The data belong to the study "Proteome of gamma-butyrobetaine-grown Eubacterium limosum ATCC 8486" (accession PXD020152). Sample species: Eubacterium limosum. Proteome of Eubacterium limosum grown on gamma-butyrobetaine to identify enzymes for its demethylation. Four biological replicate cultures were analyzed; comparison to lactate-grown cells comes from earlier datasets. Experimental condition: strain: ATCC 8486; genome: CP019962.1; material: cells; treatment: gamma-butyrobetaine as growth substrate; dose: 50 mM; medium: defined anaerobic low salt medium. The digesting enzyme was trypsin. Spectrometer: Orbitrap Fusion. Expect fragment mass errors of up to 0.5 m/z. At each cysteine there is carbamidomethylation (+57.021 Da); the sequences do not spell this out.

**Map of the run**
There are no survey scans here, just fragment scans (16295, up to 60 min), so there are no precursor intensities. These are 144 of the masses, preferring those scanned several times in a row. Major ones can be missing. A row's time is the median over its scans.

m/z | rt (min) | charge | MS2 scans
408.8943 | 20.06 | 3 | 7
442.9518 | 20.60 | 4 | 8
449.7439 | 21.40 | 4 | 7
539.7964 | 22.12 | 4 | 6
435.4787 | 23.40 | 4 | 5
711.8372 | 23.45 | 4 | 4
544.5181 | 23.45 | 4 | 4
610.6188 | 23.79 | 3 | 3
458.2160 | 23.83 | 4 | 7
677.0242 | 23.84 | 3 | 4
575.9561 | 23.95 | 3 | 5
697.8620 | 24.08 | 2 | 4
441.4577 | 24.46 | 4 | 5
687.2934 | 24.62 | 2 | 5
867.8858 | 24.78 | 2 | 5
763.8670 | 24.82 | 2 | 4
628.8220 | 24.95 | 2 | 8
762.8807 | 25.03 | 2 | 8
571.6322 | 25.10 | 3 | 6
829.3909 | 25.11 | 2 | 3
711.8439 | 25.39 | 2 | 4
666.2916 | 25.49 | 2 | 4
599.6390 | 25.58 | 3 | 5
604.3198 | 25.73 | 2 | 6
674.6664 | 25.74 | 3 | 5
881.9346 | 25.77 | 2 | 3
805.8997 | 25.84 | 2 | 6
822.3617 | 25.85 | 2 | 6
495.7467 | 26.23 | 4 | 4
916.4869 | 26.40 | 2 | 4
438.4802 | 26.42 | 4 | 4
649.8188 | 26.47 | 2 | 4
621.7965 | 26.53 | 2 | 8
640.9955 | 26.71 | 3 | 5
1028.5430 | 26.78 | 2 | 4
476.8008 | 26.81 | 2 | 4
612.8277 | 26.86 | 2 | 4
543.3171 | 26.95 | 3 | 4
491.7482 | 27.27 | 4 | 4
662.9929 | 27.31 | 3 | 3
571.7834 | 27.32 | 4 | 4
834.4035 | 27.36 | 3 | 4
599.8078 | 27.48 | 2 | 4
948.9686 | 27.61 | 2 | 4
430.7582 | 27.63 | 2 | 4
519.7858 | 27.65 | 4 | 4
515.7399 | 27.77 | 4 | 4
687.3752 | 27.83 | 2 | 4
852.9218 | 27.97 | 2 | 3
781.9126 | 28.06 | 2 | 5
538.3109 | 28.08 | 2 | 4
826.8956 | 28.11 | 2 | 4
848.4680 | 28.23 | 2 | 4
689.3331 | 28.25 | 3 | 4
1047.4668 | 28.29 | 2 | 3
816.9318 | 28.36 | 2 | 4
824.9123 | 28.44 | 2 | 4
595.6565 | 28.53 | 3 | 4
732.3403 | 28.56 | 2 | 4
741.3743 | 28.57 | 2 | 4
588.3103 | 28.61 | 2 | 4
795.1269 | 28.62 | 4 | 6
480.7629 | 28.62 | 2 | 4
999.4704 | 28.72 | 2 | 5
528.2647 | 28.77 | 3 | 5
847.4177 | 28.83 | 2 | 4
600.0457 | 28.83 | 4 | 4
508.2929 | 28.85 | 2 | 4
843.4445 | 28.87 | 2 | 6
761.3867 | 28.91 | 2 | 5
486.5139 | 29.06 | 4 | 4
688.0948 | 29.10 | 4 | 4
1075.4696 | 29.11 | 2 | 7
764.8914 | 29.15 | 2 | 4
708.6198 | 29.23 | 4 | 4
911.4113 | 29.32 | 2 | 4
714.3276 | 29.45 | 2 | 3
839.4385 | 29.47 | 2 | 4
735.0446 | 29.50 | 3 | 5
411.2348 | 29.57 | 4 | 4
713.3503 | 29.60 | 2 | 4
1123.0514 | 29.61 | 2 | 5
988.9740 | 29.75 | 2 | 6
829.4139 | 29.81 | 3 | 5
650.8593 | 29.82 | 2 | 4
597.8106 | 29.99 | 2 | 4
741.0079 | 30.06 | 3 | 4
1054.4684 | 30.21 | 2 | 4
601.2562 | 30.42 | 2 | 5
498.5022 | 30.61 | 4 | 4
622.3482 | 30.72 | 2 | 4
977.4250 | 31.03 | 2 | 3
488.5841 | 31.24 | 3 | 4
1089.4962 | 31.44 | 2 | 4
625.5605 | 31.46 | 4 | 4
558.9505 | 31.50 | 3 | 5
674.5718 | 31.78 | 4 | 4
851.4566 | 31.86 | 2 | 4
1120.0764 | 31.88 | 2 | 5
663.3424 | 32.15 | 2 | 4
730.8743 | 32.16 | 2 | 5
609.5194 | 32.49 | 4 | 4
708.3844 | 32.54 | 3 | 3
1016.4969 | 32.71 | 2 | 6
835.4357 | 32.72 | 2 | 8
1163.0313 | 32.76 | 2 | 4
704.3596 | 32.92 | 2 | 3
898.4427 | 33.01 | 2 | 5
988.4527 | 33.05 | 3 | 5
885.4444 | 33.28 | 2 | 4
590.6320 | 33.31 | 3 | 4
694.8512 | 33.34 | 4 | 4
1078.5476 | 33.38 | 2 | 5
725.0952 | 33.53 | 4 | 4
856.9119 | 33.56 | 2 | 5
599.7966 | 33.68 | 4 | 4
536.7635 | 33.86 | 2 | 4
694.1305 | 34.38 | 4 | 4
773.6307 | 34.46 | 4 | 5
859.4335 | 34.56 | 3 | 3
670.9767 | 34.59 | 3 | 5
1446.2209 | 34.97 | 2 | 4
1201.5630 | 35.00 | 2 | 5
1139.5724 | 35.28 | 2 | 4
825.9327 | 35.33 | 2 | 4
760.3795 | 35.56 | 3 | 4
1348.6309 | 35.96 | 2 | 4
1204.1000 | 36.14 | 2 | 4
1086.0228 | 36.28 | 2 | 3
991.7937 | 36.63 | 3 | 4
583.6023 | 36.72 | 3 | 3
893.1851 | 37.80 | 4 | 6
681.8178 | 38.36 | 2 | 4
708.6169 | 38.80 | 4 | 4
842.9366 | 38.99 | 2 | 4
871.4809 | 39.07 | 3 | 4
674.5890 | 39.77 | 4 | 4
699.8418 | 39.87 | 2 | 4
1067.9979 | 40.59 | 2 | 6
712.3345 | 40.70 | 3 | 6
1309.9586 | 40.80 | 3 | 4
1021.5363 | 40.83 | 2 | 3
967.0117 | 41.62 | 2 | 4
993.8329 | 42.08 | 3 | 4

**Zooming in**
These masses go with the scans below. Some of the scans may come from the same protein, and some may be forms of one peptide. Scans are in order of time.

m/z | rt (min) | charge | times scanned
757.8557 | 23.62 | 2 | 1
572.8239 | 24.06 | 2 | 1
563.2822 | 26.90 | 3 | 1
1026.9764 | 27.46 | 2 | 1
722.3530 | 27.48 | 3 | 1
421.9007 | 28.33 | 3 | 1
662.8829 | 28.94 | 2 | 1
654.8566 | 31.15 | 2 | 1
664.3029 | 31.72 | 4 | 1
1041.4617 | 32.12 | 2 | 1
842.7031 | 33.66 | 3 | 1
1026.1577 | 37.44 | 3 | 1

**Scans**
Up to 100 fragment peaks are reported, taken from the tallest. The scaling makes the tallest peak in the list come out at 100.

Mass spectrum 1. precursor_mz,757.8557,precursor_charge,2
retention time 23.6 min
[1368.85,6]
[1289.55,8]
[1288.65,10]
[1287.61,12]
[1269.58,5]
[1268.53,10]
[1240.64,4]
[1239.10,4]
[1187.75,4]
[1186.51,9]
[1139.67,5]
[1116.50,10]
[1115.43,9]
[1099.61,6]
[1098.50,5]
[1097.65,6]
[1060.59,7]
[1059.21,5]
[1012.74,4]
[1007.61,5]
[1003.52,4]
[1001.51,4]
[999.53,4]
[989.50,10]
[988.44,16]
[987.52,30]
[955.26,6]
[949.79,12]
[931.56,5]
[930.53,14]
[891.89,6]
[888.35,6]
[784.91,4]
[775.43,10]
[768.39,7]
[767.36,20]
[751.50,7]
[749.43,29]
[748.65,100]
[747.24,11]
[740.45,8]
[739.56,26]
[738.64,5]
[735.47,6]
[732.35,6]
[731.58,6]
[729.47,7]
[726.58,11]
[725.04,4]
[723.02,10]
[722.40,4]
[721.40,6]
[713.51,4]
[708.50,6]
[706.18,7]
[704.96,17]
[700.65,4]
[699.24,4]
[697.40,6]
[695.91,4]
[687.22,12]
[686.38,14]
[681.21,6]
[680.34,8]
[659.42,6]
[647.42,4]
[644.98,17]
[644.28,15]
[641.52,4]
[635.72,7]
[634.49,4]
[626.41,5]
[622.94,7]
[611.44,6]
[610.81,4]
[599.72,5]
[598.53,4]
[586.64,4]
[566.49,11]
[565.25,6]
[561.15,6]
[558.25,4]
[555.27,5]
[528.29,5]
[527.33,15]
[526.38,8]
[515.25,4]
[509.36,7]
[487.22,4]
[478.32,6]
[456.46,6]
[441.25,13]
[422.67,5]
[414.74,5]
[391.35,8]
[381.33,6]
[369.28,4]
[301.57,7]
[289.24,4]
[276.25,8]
Candidates:
  LLTAQGYSDSSDEK picked at isotope +1 (confidence 99%)
Source protein: Glycoside hydrolase family 3 C-terminal domain-containing protein (PTZ04_15170, A0ABT5US60)
Labelled peaks:
y2: 276.25
y3: 391.35
y4: 478.32
y5: 565.25
y6: 680.34
y7: 767.36
y8: 930.53
y9: 987.52
y10: 1115.43
y11: 1186.51
y12: 1287.61
y12²⁺: 644.28
b5: 527.33
b7: 747.24
b4-H2O: 381.33
b5-H2O: 509.36
b6-H2O: 566.49
b7-H2O: 729.47
precursor-H2O²⁺: 748.65
b5+i: 528.29
y7+i: 768.39
y9+i: 988.44
y12+i: 1288.65

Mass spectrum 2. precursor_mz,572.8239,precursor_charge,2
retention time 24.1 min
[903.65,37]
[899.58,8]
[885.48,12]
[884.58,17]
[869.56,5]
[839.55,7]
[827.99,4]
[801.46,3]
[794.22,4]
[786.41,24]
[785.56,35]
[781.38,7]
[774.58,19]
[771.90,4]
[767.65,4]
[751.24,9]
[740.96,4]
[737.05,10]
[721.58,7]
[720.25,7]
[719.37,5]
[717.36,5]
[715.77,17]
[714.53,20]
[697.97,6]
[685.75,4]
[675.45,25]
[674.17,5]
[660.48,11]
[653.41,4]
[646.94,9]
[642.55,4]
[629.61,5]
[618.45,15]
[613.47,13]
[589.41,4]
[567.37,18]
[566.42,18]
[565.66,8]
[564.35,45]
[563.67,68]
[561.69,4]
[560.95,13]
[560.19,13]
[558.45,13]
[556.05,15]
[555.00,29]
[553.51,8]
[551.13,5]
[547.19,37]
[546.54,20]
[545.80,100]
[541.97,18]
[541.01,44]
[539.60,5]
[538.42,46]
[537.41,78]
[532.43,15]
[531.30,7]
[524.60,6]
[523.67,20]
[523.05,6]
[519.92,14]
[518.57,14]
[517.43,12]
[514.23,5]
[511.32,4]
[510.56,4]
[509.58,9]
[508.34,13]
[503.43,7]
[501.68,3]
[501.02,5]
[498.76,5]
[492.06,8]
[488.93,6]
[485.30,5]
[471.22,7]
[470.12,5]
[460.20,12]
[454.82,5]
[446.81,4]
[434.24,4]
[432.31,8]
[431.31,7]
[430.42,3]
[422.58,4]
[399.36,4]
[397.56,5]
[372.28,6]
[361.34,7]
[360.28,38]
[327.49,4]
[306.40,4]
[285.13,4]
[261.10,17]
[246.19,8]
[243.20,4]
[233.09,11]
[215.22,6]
Candidates:
  M(+15.99)LVATGGPGVVK (confidence 99%)
Source protein: Aldehyde dehydrogenase EutE (B2M23_06190, A0AAC9QY97)
Labelled peaks:
y2: 246.19
y7: 613.47
y8: 714.53
y9: 785.56
y10: 884.58
b2: 261.10
b3: 360.28
b4: 431.31
b5: 532.43
b6: 589.41
b10: 899.58
b2-H2O: 243.20
a7: 618.45
precursor-H2O²⁺: 563.67
b3+i: 361.34
y10+i: 885.48

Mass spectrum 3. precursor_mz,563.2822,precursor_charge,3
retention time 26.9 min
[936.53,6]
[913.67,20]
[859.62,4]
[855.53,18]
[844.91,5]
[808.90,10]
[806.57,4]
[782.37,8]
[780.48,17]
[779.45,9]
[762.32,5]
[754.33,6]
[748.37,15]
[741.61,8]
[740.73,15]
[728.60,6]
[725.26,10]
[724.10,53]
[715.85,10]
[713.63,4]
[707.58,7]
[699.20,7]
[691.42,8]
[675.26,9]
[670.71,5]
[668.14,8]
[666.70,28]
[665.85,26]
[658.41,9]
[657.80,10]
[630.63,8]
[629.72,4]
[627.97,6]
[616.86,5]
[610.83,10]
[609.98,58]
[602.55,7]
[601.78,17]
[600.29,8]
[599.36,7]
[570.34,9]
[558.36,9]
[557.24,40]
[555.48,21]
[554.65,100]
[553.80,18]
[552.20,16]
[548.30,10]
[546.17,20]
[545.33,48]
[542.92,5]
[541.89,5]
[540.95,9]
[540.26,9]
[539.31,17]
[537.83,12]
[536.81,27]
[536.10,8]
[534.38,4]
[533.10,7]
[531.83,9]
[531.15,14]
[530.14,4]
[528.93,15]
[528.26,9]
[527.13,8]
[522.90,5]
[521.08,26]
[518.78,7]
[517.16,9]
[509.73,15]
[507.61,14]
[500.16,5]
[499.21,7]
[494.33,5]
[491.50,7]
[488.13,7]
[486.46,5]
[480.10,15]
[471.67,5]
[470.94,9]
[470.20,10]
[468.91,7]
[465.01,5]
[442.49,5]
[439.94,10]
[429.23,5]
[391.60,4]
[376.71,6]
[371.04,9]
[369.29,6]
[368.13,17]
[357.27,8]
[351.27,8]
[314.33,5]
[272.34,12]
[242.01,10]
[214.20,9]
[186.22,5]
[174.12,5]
Candidates:
  AGLDLEMPGSGGVNDKK (confidence 90%)
Source protein: Glycoside hydrolase family 3 C-terminal domain-containing protein (PTZ04_15170, A0ABT5US60)
Labelled peaks:
y10²⁺: 480.10
y11²⁺: 545.33
y12²⁺: 609.98
y13²⁺: 666.70
y14²⁺: 724.10
y15²⁺: 780.48
y16²⁺: 808.90
b3: 242.01
b4: 357.27
b5: 470.20
b6: 599.36
a3: 214.20
precursor-H2O³⁺: 557.24

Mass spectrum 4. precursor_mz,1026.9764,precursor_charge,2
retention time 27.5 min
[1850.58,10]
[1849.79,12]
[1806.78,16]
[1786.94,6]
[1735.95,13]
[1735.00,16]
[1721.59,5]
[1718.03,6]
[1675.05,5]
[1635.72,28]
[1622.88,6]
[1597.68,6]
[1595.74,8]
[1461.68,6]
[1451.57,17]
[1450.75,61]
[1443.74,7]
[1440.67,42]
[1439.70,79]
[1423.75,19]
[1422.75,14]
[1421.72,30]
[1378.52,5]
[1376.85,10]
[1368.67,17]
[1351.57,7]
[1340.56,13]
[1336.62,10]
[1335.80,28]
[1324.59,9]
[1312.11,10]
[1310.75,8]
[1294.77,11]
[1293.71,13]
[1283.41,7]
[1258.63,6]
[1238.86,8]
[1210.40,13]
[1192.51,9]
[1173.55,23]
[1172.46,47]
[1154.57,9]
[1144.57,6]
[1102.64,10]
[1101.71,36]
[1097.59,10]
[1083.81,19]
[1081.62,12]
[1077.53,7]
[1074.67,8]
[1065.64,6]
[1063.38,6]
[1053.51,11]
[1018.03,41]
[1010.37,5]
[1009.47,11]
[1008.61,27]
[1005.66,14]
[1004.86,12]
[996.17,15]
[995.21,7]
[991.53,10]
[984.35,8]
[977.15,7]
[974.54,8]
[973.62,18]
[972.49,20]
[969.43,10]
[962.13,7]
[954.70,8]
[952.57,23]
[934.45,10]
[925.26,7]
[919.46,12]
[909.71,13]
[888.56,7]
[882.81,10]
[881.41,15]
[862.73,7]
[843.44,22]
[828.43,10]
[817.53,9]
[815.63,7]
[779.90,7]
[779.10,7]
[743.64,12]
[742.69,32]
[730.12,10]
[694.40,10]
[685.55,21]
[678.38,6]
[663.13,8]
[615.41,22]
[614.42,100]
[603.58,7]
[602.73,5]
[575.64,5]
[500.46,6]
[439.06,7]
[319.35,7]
Candidates:
  VM(+15.99)DQIDYAEETGAPVVDGK (confidence 99%)
Source protein: Aldehyde dehydrogenase EutE (B2M23_06190, A0AAC9QY97)
Labelled peaks:
y3: 319.35
y6: 614.42
y7: 685.55
y8: 742.69
y9: 843.44
y10: 972.49
y11: 1101.71
y12: 1172.46
y13: 1335.80
y14: 1450.75
y17: 1806.78
b5: 603.58
b7: 881.41
b8: 952.57
b9: 1081.62
b10: 1210.40
b12: 1368.67
b13: 1439.70
b15: 1635.72
b16: 1735.00
b17: 1849.79
y5-NH3: 500.46
y12-H2O: 1154.57
b8-H2O: 934.45
b9-H2O: 1063.38
b10-H2O: 1192.51
b11-H2O: 1293.71
b12-NH3: 1351.57
b13-H2O: 1421.72
b16-NH3: 1718.03
a9: 1053.51
precursor-H2O²⁺: 1018.03
y6+i: 615.41
y8+i: 743.64
y11+i: 1102.64
y12+i: 1173.55
b11-H2O+i: 1294.77
y13+i: 1336.62
b13-H2O+i: 1422.75
b13+i: 1440.67
y14+i: 1451.57
b16+i: 1735.95

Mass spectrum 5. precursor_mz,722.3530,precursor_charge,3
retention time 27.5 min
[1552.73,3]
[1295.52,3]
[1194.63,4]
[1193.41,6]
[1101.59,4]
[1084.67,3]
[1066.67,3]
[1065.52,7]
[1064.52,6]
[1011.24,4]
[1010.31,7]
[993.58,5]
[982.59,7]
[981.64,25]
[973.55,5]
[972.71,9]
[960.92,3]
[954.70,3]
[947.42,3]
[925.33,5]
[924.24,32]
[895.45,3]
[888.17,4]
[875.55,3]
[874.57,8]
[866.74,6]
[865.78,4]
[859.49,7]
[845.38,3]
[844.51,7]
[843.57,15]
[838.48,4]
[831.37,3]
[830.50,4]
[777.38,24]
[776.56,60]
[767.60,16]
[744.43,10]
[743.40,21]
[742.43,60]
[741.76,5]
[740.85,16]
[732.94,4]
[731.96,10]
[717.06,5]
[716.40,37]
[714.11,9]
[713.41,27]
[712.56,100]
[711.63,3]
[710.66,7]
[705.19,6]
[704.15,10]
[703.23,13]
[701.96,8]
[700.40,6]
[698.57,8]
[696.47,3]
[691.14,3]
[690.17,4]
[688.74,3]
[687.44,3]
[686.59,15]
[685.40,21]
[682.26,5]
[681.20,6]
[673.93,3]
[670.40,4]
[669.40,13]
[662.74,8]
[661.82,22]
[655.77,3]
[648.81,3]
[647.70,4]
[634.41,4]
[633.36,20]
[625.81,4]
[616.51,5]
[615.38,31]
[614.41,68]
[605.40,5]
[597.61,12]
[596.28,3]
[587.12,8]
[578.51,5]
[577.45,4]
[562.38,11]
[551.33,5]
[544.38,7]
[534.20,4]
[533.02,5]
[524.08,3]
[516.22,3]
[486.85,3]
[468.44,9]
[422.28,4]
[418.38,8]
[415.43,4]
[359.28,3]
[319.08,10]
Compared with scan 4, this peptide measures about 112.10 Da heavier. Recurring here: scan 4's y3, y6, y7, y8, y9 and y11. Moved by the same mass: scan 4's b7 to 993.58 (b8 here), b8 to 1064.52 (b9 here).
Candidates:
  KVMDQIDYAEETGAPVVDGK (confidence 99%)
Source protein: Aldehyde dehydrogenase EutE (B2M23_06190, A0AAC9QY97)
Labelled peaks:
y3: 319.08
y4: 418.38
y6: 614.41
y7: 685.40
y8: 742.43
y9: 843.57
y9²⁺: 422.28
y10²⁺: 486.85
y11: 1101.59
y11²⁺: 551.33
b3: 359.28
b7: 830.50
b8: 993.58
b9: 1064.52
b10²⁺: 597.61
b11²⁺: 661.82
b12²⁺: 712.56
b13²⁺: 740.85
b14²⁺: 776.56
b16²⁺: 874.57
b17²⁺: 924.24
b18²⁺: 981.64
b13-H2O²⁺: 731.96
b14-H2O²⁺: 767.60
b18-H2O²⁺ or y10: 972.71
precursor-H2O³⁺: 716.40
y6+i: 615.38
y8+i: 743.40
y9+i: 844.51

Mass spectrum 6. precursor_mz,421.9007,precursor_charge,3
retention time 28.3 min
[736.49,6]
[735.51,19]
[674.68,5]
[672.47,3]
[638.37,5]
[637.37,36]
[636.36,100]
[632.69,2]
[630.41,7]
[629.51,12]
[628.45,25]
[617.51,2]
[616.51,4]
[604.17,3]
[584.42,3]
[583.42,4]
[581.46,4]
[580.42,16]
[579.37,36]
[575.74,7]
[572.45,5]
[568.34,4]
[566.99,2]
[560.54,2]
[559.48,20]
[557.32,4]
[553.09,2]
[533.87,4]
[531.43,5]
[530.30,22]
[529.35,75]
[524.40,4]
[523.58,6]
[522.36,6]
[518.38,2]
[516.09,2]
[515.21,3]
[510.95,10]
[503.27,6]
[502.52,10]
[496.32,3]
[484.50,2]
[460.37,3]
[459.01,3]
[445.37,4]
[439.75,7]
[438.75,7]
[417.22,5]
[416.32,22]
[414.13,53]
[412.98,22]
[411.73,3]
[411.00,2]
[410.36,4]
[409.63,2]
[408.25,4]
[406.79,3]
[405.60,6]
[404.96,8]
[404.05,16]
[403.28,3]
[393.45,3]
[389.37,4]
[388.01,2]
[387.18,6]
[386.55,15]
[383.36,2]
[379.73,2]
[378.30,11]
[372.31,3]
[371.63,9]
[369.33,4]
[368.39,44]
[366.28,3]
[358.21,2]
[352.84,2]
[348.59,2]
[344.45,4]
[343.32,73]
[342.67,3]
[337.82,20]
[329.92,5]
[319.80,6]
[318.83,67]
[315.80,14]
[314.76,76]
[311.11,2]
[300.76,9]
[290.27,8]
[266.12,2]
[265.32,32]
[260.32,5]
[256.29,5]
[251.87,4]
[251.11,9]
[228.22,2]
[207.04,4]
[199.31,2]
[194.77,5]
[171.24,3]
Candidates:
  RCVLVGGFDIK (confidence 99%)
Source protein: Aldehyde dehydrogenase EutE (B2M23_06190, A0AAC9QY97)
Labelled peaks:
y2: 260.32
y4: 522.36
y5: 579.37
y6: 636.36
y6²⁺: 318.83
y7: 735.51
y7²⁺: 368.39
b3: 416.32
b4: 529.35
b4²⁺: 265.32
b5: 628.45
b5²⁺: 314.76
b6²⁺: 343.32
b7²⁺: 371.63
b10²⁺: 559.48
b3+i: 417.22
b4+i: 530.30
y5+i: 580.42
b5+i: 629.51
y6+i: 637.37
y7+i: 736.49

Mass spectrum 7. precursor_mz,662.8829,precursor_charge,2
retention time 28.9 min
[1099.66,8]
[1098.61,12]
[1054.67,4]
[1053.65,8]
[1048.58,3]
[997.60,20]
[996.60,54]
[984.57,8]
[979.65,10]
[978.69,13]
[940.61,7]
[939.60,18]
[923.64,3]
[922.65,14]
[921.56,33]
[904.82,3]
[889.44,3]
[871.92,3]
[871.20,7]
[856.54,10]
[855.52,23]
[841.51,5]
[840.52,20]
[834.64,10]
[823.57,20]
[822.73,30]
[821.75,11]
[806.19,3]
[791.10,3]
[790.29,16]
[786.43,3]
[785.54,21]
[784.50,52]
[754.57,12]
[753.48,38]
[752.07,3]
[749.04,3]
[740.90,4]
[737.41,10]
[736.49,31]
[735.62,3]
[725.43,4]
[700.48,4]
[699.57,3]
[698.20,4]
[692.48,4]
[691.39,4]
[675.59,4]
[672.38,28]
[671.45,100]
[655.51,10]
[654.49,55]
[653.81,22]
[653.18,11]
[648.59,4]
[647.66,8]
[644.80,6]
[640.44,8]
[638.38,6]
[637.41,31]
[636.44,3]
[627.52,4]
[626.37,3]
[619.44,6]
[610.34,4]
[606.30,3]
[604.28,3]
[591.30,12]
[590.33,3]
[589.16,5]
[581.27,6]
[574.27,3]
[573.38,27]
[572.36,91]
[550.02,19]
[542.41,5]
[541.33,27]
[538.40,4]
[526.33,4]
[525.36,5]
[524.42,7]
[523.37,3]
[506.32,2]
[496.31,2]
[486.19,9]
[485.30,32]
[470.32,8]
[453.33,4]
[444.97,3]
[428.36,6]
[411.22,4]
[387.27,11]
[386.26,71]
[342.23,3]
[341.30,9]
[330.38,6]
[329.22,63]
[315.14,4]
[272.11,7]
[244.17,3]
Candidates:
  LLNEAIVSVGGPR (confidence 99%)
Source protein: Aldehyde dehydrogenase EutE (B2M23_06190, A0AAC9QY97)
Labelled peaks:
y2: 272.11
y3: 329.22
y4: 386.26
y5: 485.30
y6: 572.36
y7: 671.45
y8: 784.50
y9: 855.52
y10: 984.57
y11: 1098.61
y11²⁺: 550.02
b3: 341.30
b4: 470.32
b5: 541.33
b7: 753.48
b8: 840.52
b9: 939.60
b10: 996.60
b11: 1053.65
b4-NH3: 453.33
b5-H2O: 523.37
b6-H2O: 636.44
b6-NH3: 637.41
b7-NH3: 736.49
b9-H2O: 921.56
b10-H2O: 978.69
a6: 626.37
precursor-H2O²⁺: 653.81
y4+i: 387.27
y5+i: 486.19
b5+i: 542.41
y6+i: 573.38
b6-NH3+i: 638.38
y7+i: 672.38
b7-NH3+i: 737.41
b7+i: 754.57
y8+i: 785.54
b8+i: 841.51
y9+i: 856.54
b9-H2O+i: 922.65
b9+i: 940.61
b10-H2O+i: 979.65
b10+i: 997.60
b11+i: 1054.67
y11+i: 1099.66

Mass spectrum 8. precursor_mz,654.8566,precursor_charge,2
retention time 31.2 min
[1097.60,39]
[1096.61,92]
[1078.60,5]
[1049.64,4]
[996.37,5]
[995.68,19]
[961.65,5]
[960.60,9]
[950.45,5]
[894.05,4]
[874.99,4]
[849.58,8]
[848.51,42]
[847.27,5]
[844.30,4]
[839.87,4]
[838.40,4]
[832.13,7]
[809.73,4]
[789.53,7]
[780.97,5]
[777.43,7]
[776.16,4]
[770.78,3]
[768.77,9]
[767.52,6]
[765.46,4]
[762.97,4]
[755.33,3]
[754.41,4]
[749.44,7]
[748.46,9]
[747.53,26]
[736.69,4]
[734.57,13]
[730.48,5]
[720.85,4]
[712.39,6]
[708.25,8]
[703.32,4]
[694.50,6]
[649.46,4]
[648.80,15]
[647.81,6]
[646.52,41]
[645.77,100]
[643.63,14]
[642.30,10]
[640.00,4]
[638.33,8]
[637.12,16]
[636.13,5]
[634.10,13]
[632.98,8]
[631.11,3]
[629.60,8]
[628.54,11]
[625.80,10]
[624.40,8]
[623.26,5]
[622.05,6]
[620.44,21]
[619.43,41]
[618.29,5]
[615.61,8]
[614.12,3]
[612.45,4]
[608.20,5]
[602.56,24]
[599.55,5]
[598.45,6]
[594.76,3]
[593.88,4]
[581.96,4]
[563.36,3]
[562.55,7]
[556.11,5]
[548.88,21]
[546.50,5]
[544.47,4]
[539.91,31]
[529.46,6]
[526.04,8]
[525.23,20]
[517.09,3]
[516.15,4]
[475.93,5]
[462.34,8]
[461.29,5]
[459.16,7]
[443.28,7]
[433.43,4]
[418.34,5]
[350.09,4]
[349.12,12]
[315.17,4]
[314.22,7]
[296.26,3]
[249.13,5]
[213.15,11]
Candidates:
  IVTFTN(+0.98)GLLSDK (confidence 90%)
Source protein: Glycoside hydrolase family 3 C-terminal domain-containing protein (PTZ04_15170, A0ABT5US60)
Labelled peaks:
y3: 349.12
y4: 462.34
y7: 747.53
y8: 848.51
y9: 995.68
y10: 1096.61
y10²⁺: 548.88
b2: 213.15
b3: 314.22
b4: 461.29
b7: 734.57
b9: 960.60
y10-H2O: 1078.60
y10-H2O²⁺: 539.91
b3-H2O: 296.26
b4-H2O: 443.28
b5-H2O: 544.47
a4: 433.43
precursor-H2O²⁺: 645.77
y3+i: 350.09
y7+i: 748.46
y8+i: 849.58
b9+i: 961.65
y10+i: 1097.60

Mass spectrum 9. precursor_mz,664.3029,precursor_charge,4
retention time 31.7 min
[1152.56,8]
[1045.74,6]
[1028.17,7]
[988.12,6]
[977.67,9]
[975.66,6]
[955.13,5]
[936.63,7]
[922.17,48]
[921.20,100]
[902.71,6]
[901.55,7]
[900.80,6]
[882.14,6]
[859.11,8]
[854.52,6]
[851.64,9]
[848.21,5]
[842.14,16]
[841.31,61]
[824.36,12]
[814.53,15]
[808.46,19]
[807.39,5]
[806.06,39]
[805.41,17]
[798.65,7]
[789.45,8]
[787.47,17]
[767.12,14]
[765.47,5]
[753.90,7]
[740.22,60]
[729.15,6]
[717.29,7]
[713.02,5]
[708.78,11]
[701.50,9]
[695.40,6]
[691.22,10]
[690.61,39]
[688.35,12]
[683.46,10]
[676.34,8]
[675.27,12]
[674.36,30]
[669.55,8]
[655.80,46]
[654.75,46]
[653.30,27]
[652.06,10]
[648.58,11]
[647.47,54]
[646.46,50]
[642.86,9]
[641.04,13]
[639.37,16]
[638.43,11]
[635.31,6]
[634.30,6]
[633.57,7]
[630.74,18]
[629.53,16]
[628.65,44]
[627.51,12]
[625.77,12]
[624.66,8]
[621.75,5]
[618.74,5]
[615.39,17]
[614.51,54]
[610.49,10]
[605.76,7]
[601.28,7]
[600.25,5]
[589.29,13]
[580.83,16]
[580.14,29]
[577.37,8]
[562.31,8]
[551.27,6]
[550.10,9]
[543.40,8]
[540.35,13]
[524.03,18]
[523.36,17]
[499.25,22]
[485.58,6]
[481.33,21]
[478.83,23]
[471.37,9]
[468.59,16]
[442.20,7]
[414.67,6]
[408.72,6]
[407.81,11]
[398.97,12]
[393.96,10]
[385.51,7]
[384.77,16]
Candidates:
  KENVETICAMVVEESGMGNYEHK (confidence 99%)
Source protein: Aldehyde dehydrogenase EutE (B2M23_06190, A0AAC9QY97)
Labelled peaks:
y11²⁺: 641.04
y13²⁺: 740.22
y14²⁺: 805.41
y15²⁺: 841.31
y16²⁺: 921.20
y16³⁺: 614.51
y17²⁺: 977.67
y18²⁺: 1028.17
b4: 471.37
b5: 600.25
b6: 701.50
b7: 814.53
b7²⁺: 407.81
b9²⁺: 523.36
b11²⁺: 638.43
y12²⁺ or y5: 690.61

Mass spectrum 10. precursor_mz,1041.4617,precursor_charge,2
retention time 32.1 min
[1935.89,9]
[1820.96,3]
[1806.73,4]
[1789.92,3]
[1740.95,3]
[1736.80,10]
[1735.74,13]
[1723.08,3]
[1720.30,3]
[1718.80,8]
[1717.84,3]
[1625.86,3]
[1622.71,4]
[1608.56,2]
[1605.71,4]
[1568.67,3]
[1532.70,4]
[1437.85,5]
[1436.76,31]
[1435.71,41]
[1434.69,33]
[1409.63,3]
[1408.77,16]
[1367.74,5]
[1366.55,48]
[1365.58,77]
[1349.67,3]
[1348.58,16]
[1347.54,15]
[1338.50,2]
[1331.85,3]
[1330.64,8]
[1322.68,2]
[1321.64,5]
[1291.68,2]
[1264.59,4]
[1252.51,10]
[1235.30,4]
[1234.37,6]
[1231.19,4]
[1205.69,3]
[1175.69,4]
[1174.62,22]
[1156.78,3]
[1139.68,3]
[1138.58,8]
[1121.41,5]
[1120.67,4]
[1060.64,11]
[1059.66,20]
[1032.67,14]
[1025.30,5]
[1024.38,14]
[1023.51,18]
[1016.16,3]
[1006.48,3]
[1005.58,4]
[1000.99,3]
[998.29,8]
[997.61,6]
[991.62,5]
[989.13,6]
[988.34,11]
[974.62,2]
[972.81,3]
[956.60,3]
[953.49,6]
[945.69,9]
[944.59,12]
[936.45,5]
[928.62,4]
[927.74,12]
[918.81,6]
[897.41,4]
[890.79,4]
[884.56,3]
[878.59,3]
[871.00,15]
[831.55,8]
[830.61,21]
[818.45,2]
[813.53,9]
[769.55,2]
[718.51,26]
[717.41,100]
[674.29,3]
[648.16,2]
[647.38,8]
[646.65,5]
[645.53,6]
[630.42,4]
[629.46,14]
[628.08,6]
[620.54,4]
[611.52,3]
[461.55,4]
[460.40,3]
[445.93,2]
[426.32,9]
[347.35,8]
Candidates:
  DIIDGCSFDN(+0.98)NLPCIAEK (confidence 90%)
  DIIDGCSFDNN(+0.98)LPCIAEK (confidence 5%)
Positional isomers that this scan does not fully resolve.
Source protein: Aldehyde dehydrogenase EutE (B2M23_06190, A0AAC9QY97)
Labelled peaks under the best match:
y3: 347.35
y4: 460.40
y6: 717.41
y7: 830.61
y8: 944.59
y9: 1059.66
y10: 1174.62
y11: 1321.64
y12: 1408.77
y13: 1568.67
y14: 1625.86
y15: 1740.95
y15²⁺: 871.00
y16²⁺: 927.74
b6: 674.29
b9: 1023.51
b10: 1138.58
b11: 1252.51
b12: 1365.58
b14: 1622.71
b15: 1735.74
b16: 1806.73
b17: 1935.89
b9-H2O: 1005.58
b10-NH3: 1121.41
b12-H2O: 1347.54
b12-NH3: 1348.58
b14-NH3: 1605.71
b15-H2O: 1717.84
b15-NH3: 1718.80
b16-NH3: 1789.92
a13: 1434.69
y7-NH3 or y14²⁺: 813.53
precursor-H2O²⁺: 1032.67
y6+i: 718.51
y7+i: 831.55
y8+i: 945.69
b9-H2O+i: 1006.48
b9+i: 1024.38
y9+i: 1060.64
b10+i: 1139.68
y10+i: 1175.69
y11+i: 1322.68
b12-NH3+i: 1349.67
b12+i: 1366.55
y12+i: 1409.63
b15+i: 1736.80

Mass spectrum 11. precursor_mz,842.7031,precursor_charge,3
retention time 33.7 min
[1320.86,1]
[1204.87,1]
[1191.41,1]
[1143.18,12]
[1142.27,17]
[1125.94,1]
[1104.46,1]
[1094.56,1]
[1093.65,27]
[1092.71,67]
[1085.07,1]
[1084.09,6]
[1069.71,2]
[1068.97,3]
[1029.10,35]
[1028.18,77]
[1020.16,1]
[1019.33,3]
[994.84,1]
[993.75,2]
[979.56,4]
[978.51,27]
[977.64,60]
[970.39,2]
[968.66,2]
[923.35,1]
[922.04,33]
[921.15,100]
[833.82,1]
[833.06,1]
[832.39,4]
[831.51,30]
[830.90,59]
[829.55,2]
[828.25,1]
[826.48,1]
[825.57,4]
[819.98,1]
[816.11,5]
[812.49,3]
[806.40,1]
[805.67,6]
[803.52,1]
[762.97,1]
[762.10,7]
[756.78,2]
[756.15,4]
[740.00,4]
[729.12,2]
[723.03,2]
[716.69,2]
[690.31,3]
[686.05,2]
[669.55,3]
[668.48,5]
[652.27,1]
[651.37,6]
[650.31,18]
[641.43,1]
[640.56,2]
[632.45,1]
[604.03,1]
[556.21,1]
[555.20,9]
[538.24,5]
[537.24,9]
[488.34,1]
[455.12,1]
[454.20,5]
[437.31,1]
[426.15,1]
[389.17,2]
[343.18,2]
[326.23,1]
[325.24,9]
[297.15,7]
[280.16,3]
Compared with scan 9, this peptide measures about 128.10 Da lighter. Recurring here: scan 9's y13²⁺, y14²⁺, y16²⁺, y17²⁺ and y18²⁺.
Candidates:
  ENVETICAMVVEESGMGNYEHK (confidence 90%)
Source protein: Aldehyde dehydrogenase EutE (B2M23_06190, A0AAC9QY97)
Labelled peaks:
y13²⁺: 740.00
y14²⁺: 805.67
y14³⁺: 537.24
y16²⁺: 921.15
y17²⁺: 977.64
y18²⁺: 1028.18
y19²⁺: 1092.71
y20²⁺: 1142.27
b3-H2O: 325.24
b4-H2O: 454.20
b5-H2O or y15-H2O³⁺: 555.20
b4-H2O+i: 455.12

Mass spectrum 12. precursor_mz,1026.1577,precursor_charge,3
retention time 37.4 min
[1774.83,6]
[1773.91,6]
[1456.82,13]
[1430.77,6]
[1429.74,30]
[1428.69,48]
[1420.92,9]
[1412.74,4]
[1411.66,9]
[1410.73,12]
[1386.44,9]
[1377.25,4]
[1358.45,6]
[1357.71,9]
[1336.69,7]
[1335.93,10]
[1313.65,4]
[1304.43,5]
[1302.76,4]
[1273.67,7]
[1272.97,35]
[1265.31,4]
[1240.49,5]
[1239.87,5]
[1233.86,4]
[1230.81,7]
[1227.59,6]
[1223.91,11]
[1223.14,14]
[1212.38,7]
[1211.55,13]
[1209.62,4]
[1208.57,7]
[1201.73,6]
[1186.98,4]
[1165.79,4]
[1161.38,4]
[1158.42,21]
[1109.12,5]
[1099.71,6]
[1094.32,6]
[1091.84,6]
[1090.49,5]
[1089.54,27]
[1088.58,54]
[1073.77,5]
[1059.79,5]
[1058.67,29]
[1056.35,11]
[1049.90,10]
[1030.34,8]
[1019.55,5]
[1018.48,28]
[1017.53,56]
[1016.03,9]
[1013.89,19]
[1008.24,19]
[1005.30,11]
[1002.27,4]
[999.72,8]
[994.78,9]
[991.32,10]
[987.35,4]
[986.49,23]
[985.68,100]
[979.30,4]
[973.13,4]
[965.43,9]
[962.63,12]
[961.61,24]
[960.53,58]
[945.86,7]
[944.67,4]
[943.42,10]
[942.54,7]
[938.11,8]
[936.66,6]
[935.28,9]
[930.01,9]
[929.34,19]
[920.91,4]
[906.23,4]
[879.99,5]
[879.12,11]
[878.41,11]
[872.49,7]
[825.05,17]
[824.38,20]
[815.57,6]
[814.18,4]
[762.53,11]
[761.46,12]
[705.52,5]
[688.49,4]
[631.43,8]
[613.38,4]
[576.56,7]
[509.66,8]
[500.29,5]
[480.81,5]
Candidates:
  N(+0.98)GPSYAGIGFGGEGYPTFTIAGPTGEGLTSAK picked at isotope +1 (confidence 90%)
Source protein: Aldehyde dehydrogenase EutE (B2M23_06190, A0AAC9QY97)
Labelled peaks:
y7: 705.52
y10: 960.53
y10²⁺: 480.81
y11: 1017.53
y12: 1088.58
y13: 1201.73
y14: 1302.76
y17²⁺: 824.38
y18²⁺: 906.23
y22²⁺: 1056.35
y24²⁺: 1158.42
b8: 761.46
b10: 965.43
b13: 1208.57
b15: 1428.69
b18: 1773.91
b19²⁺: 938.11
b20²⁺: 994.78
b21²⁺: 1030.34
b22²⁺: 1058.67
b28²⁺: 1335.93
b29²⁺: 1386.44
y10-H2O: 942.54
y10-NH3: 943.42
b18-H2O²⁺: 878.41
b20-H2O²⁺: 985.68
b29-H2O²⁺: 1377.25
b30-H2O²⁺: 1420.92
y10+i: 961.61
y11+i: 1018.48
y12+i: 1089.54
b13+i: 1209.62
b18+i: 1774.83

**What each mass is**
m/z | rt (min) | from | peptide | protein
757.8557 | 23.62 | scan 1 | LLTAQGYSDSSDEK picked at isotope +1 | Glycoside hydrolase family 3 C-terminal domain-containing protein (A0ABT5US60)
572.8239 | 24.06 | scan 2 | M(+15.99)LVATGGPGVVK | Aldehyde dehydrogenase EutE (A0AAC9QY97)
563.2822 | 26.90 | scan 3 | AGLDLEMPGSGGVNDKK | Glycoside hydrolase family 3 C-terminal domain-containing protein (A0ABT5US60)
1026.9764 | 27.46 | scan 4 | VM(+15.99)DQIDYAEETGAPVVDGK | Aldehyde dehydrogenase EutE (A0AAC9QY97)
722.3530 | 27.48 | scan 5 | KVMDQIDYAEETGAPVVDGK | Aldehyde dehydrogenase EutE (A0AAC9QY97)
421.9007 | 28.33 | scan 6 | RCVLVGGFDIK | Aldehyde dehydrogenase EutE (A0AAC9QY97)
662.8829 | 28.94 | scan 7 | LLNEAIVSVGGPR | Aldehyde dehydrogenase EutE (A0AAC9QY97)
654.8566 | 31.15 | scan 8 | IVTFTN(+0.98)GLLSDK | Glycoside hydrolase family 3 C-terminal domain-containing protein (A0ABT5US60)
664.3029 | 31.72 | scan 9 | KENVETICAMVVEESGMGNYEHK | Aldehyde dehydrogenase EutE (A0AAC9QY97)
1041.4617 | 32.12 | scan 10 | DIIDGCSFDN(+0.98)NLPCIAEK (site uncertain) | Aldehyde dehydrogenase EutE (A0AAC9QY97)
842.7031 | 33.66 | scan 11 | ENVETICAMVVEESGMGNYEHK | Aldehyde dehydrogenase EutE (A0AAC9QY97)
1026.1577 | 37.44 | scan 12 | N(+0.98)GPSYAGIGFGGEGYPTFTIAGPTGEGLTSAK picked at isotope +1 | Aldehyde dehydrogenase EutE (A0AAC9QY97)

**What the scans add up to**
- Scans 1, 3 and 8: 3 peptides of Glycoside hydrolase family 3 C-terminal domain-containing protein (PTZ04_15170, A0ABT5US60). These scans cover residues 246-262, 383-396 and 733-744 of its 873 residues.
- Scans 2, 4, 5, 6, 7, 9, 10, 11 and 12: 9 peptides of Aldehyde dehydrogenase EutE (B2M23_06190, A0AAC9QY97). These scans cover residues 12-31, 74-96, 180-192, 217-228, 261-278, 419-450 and 457-467 of its 467 residues.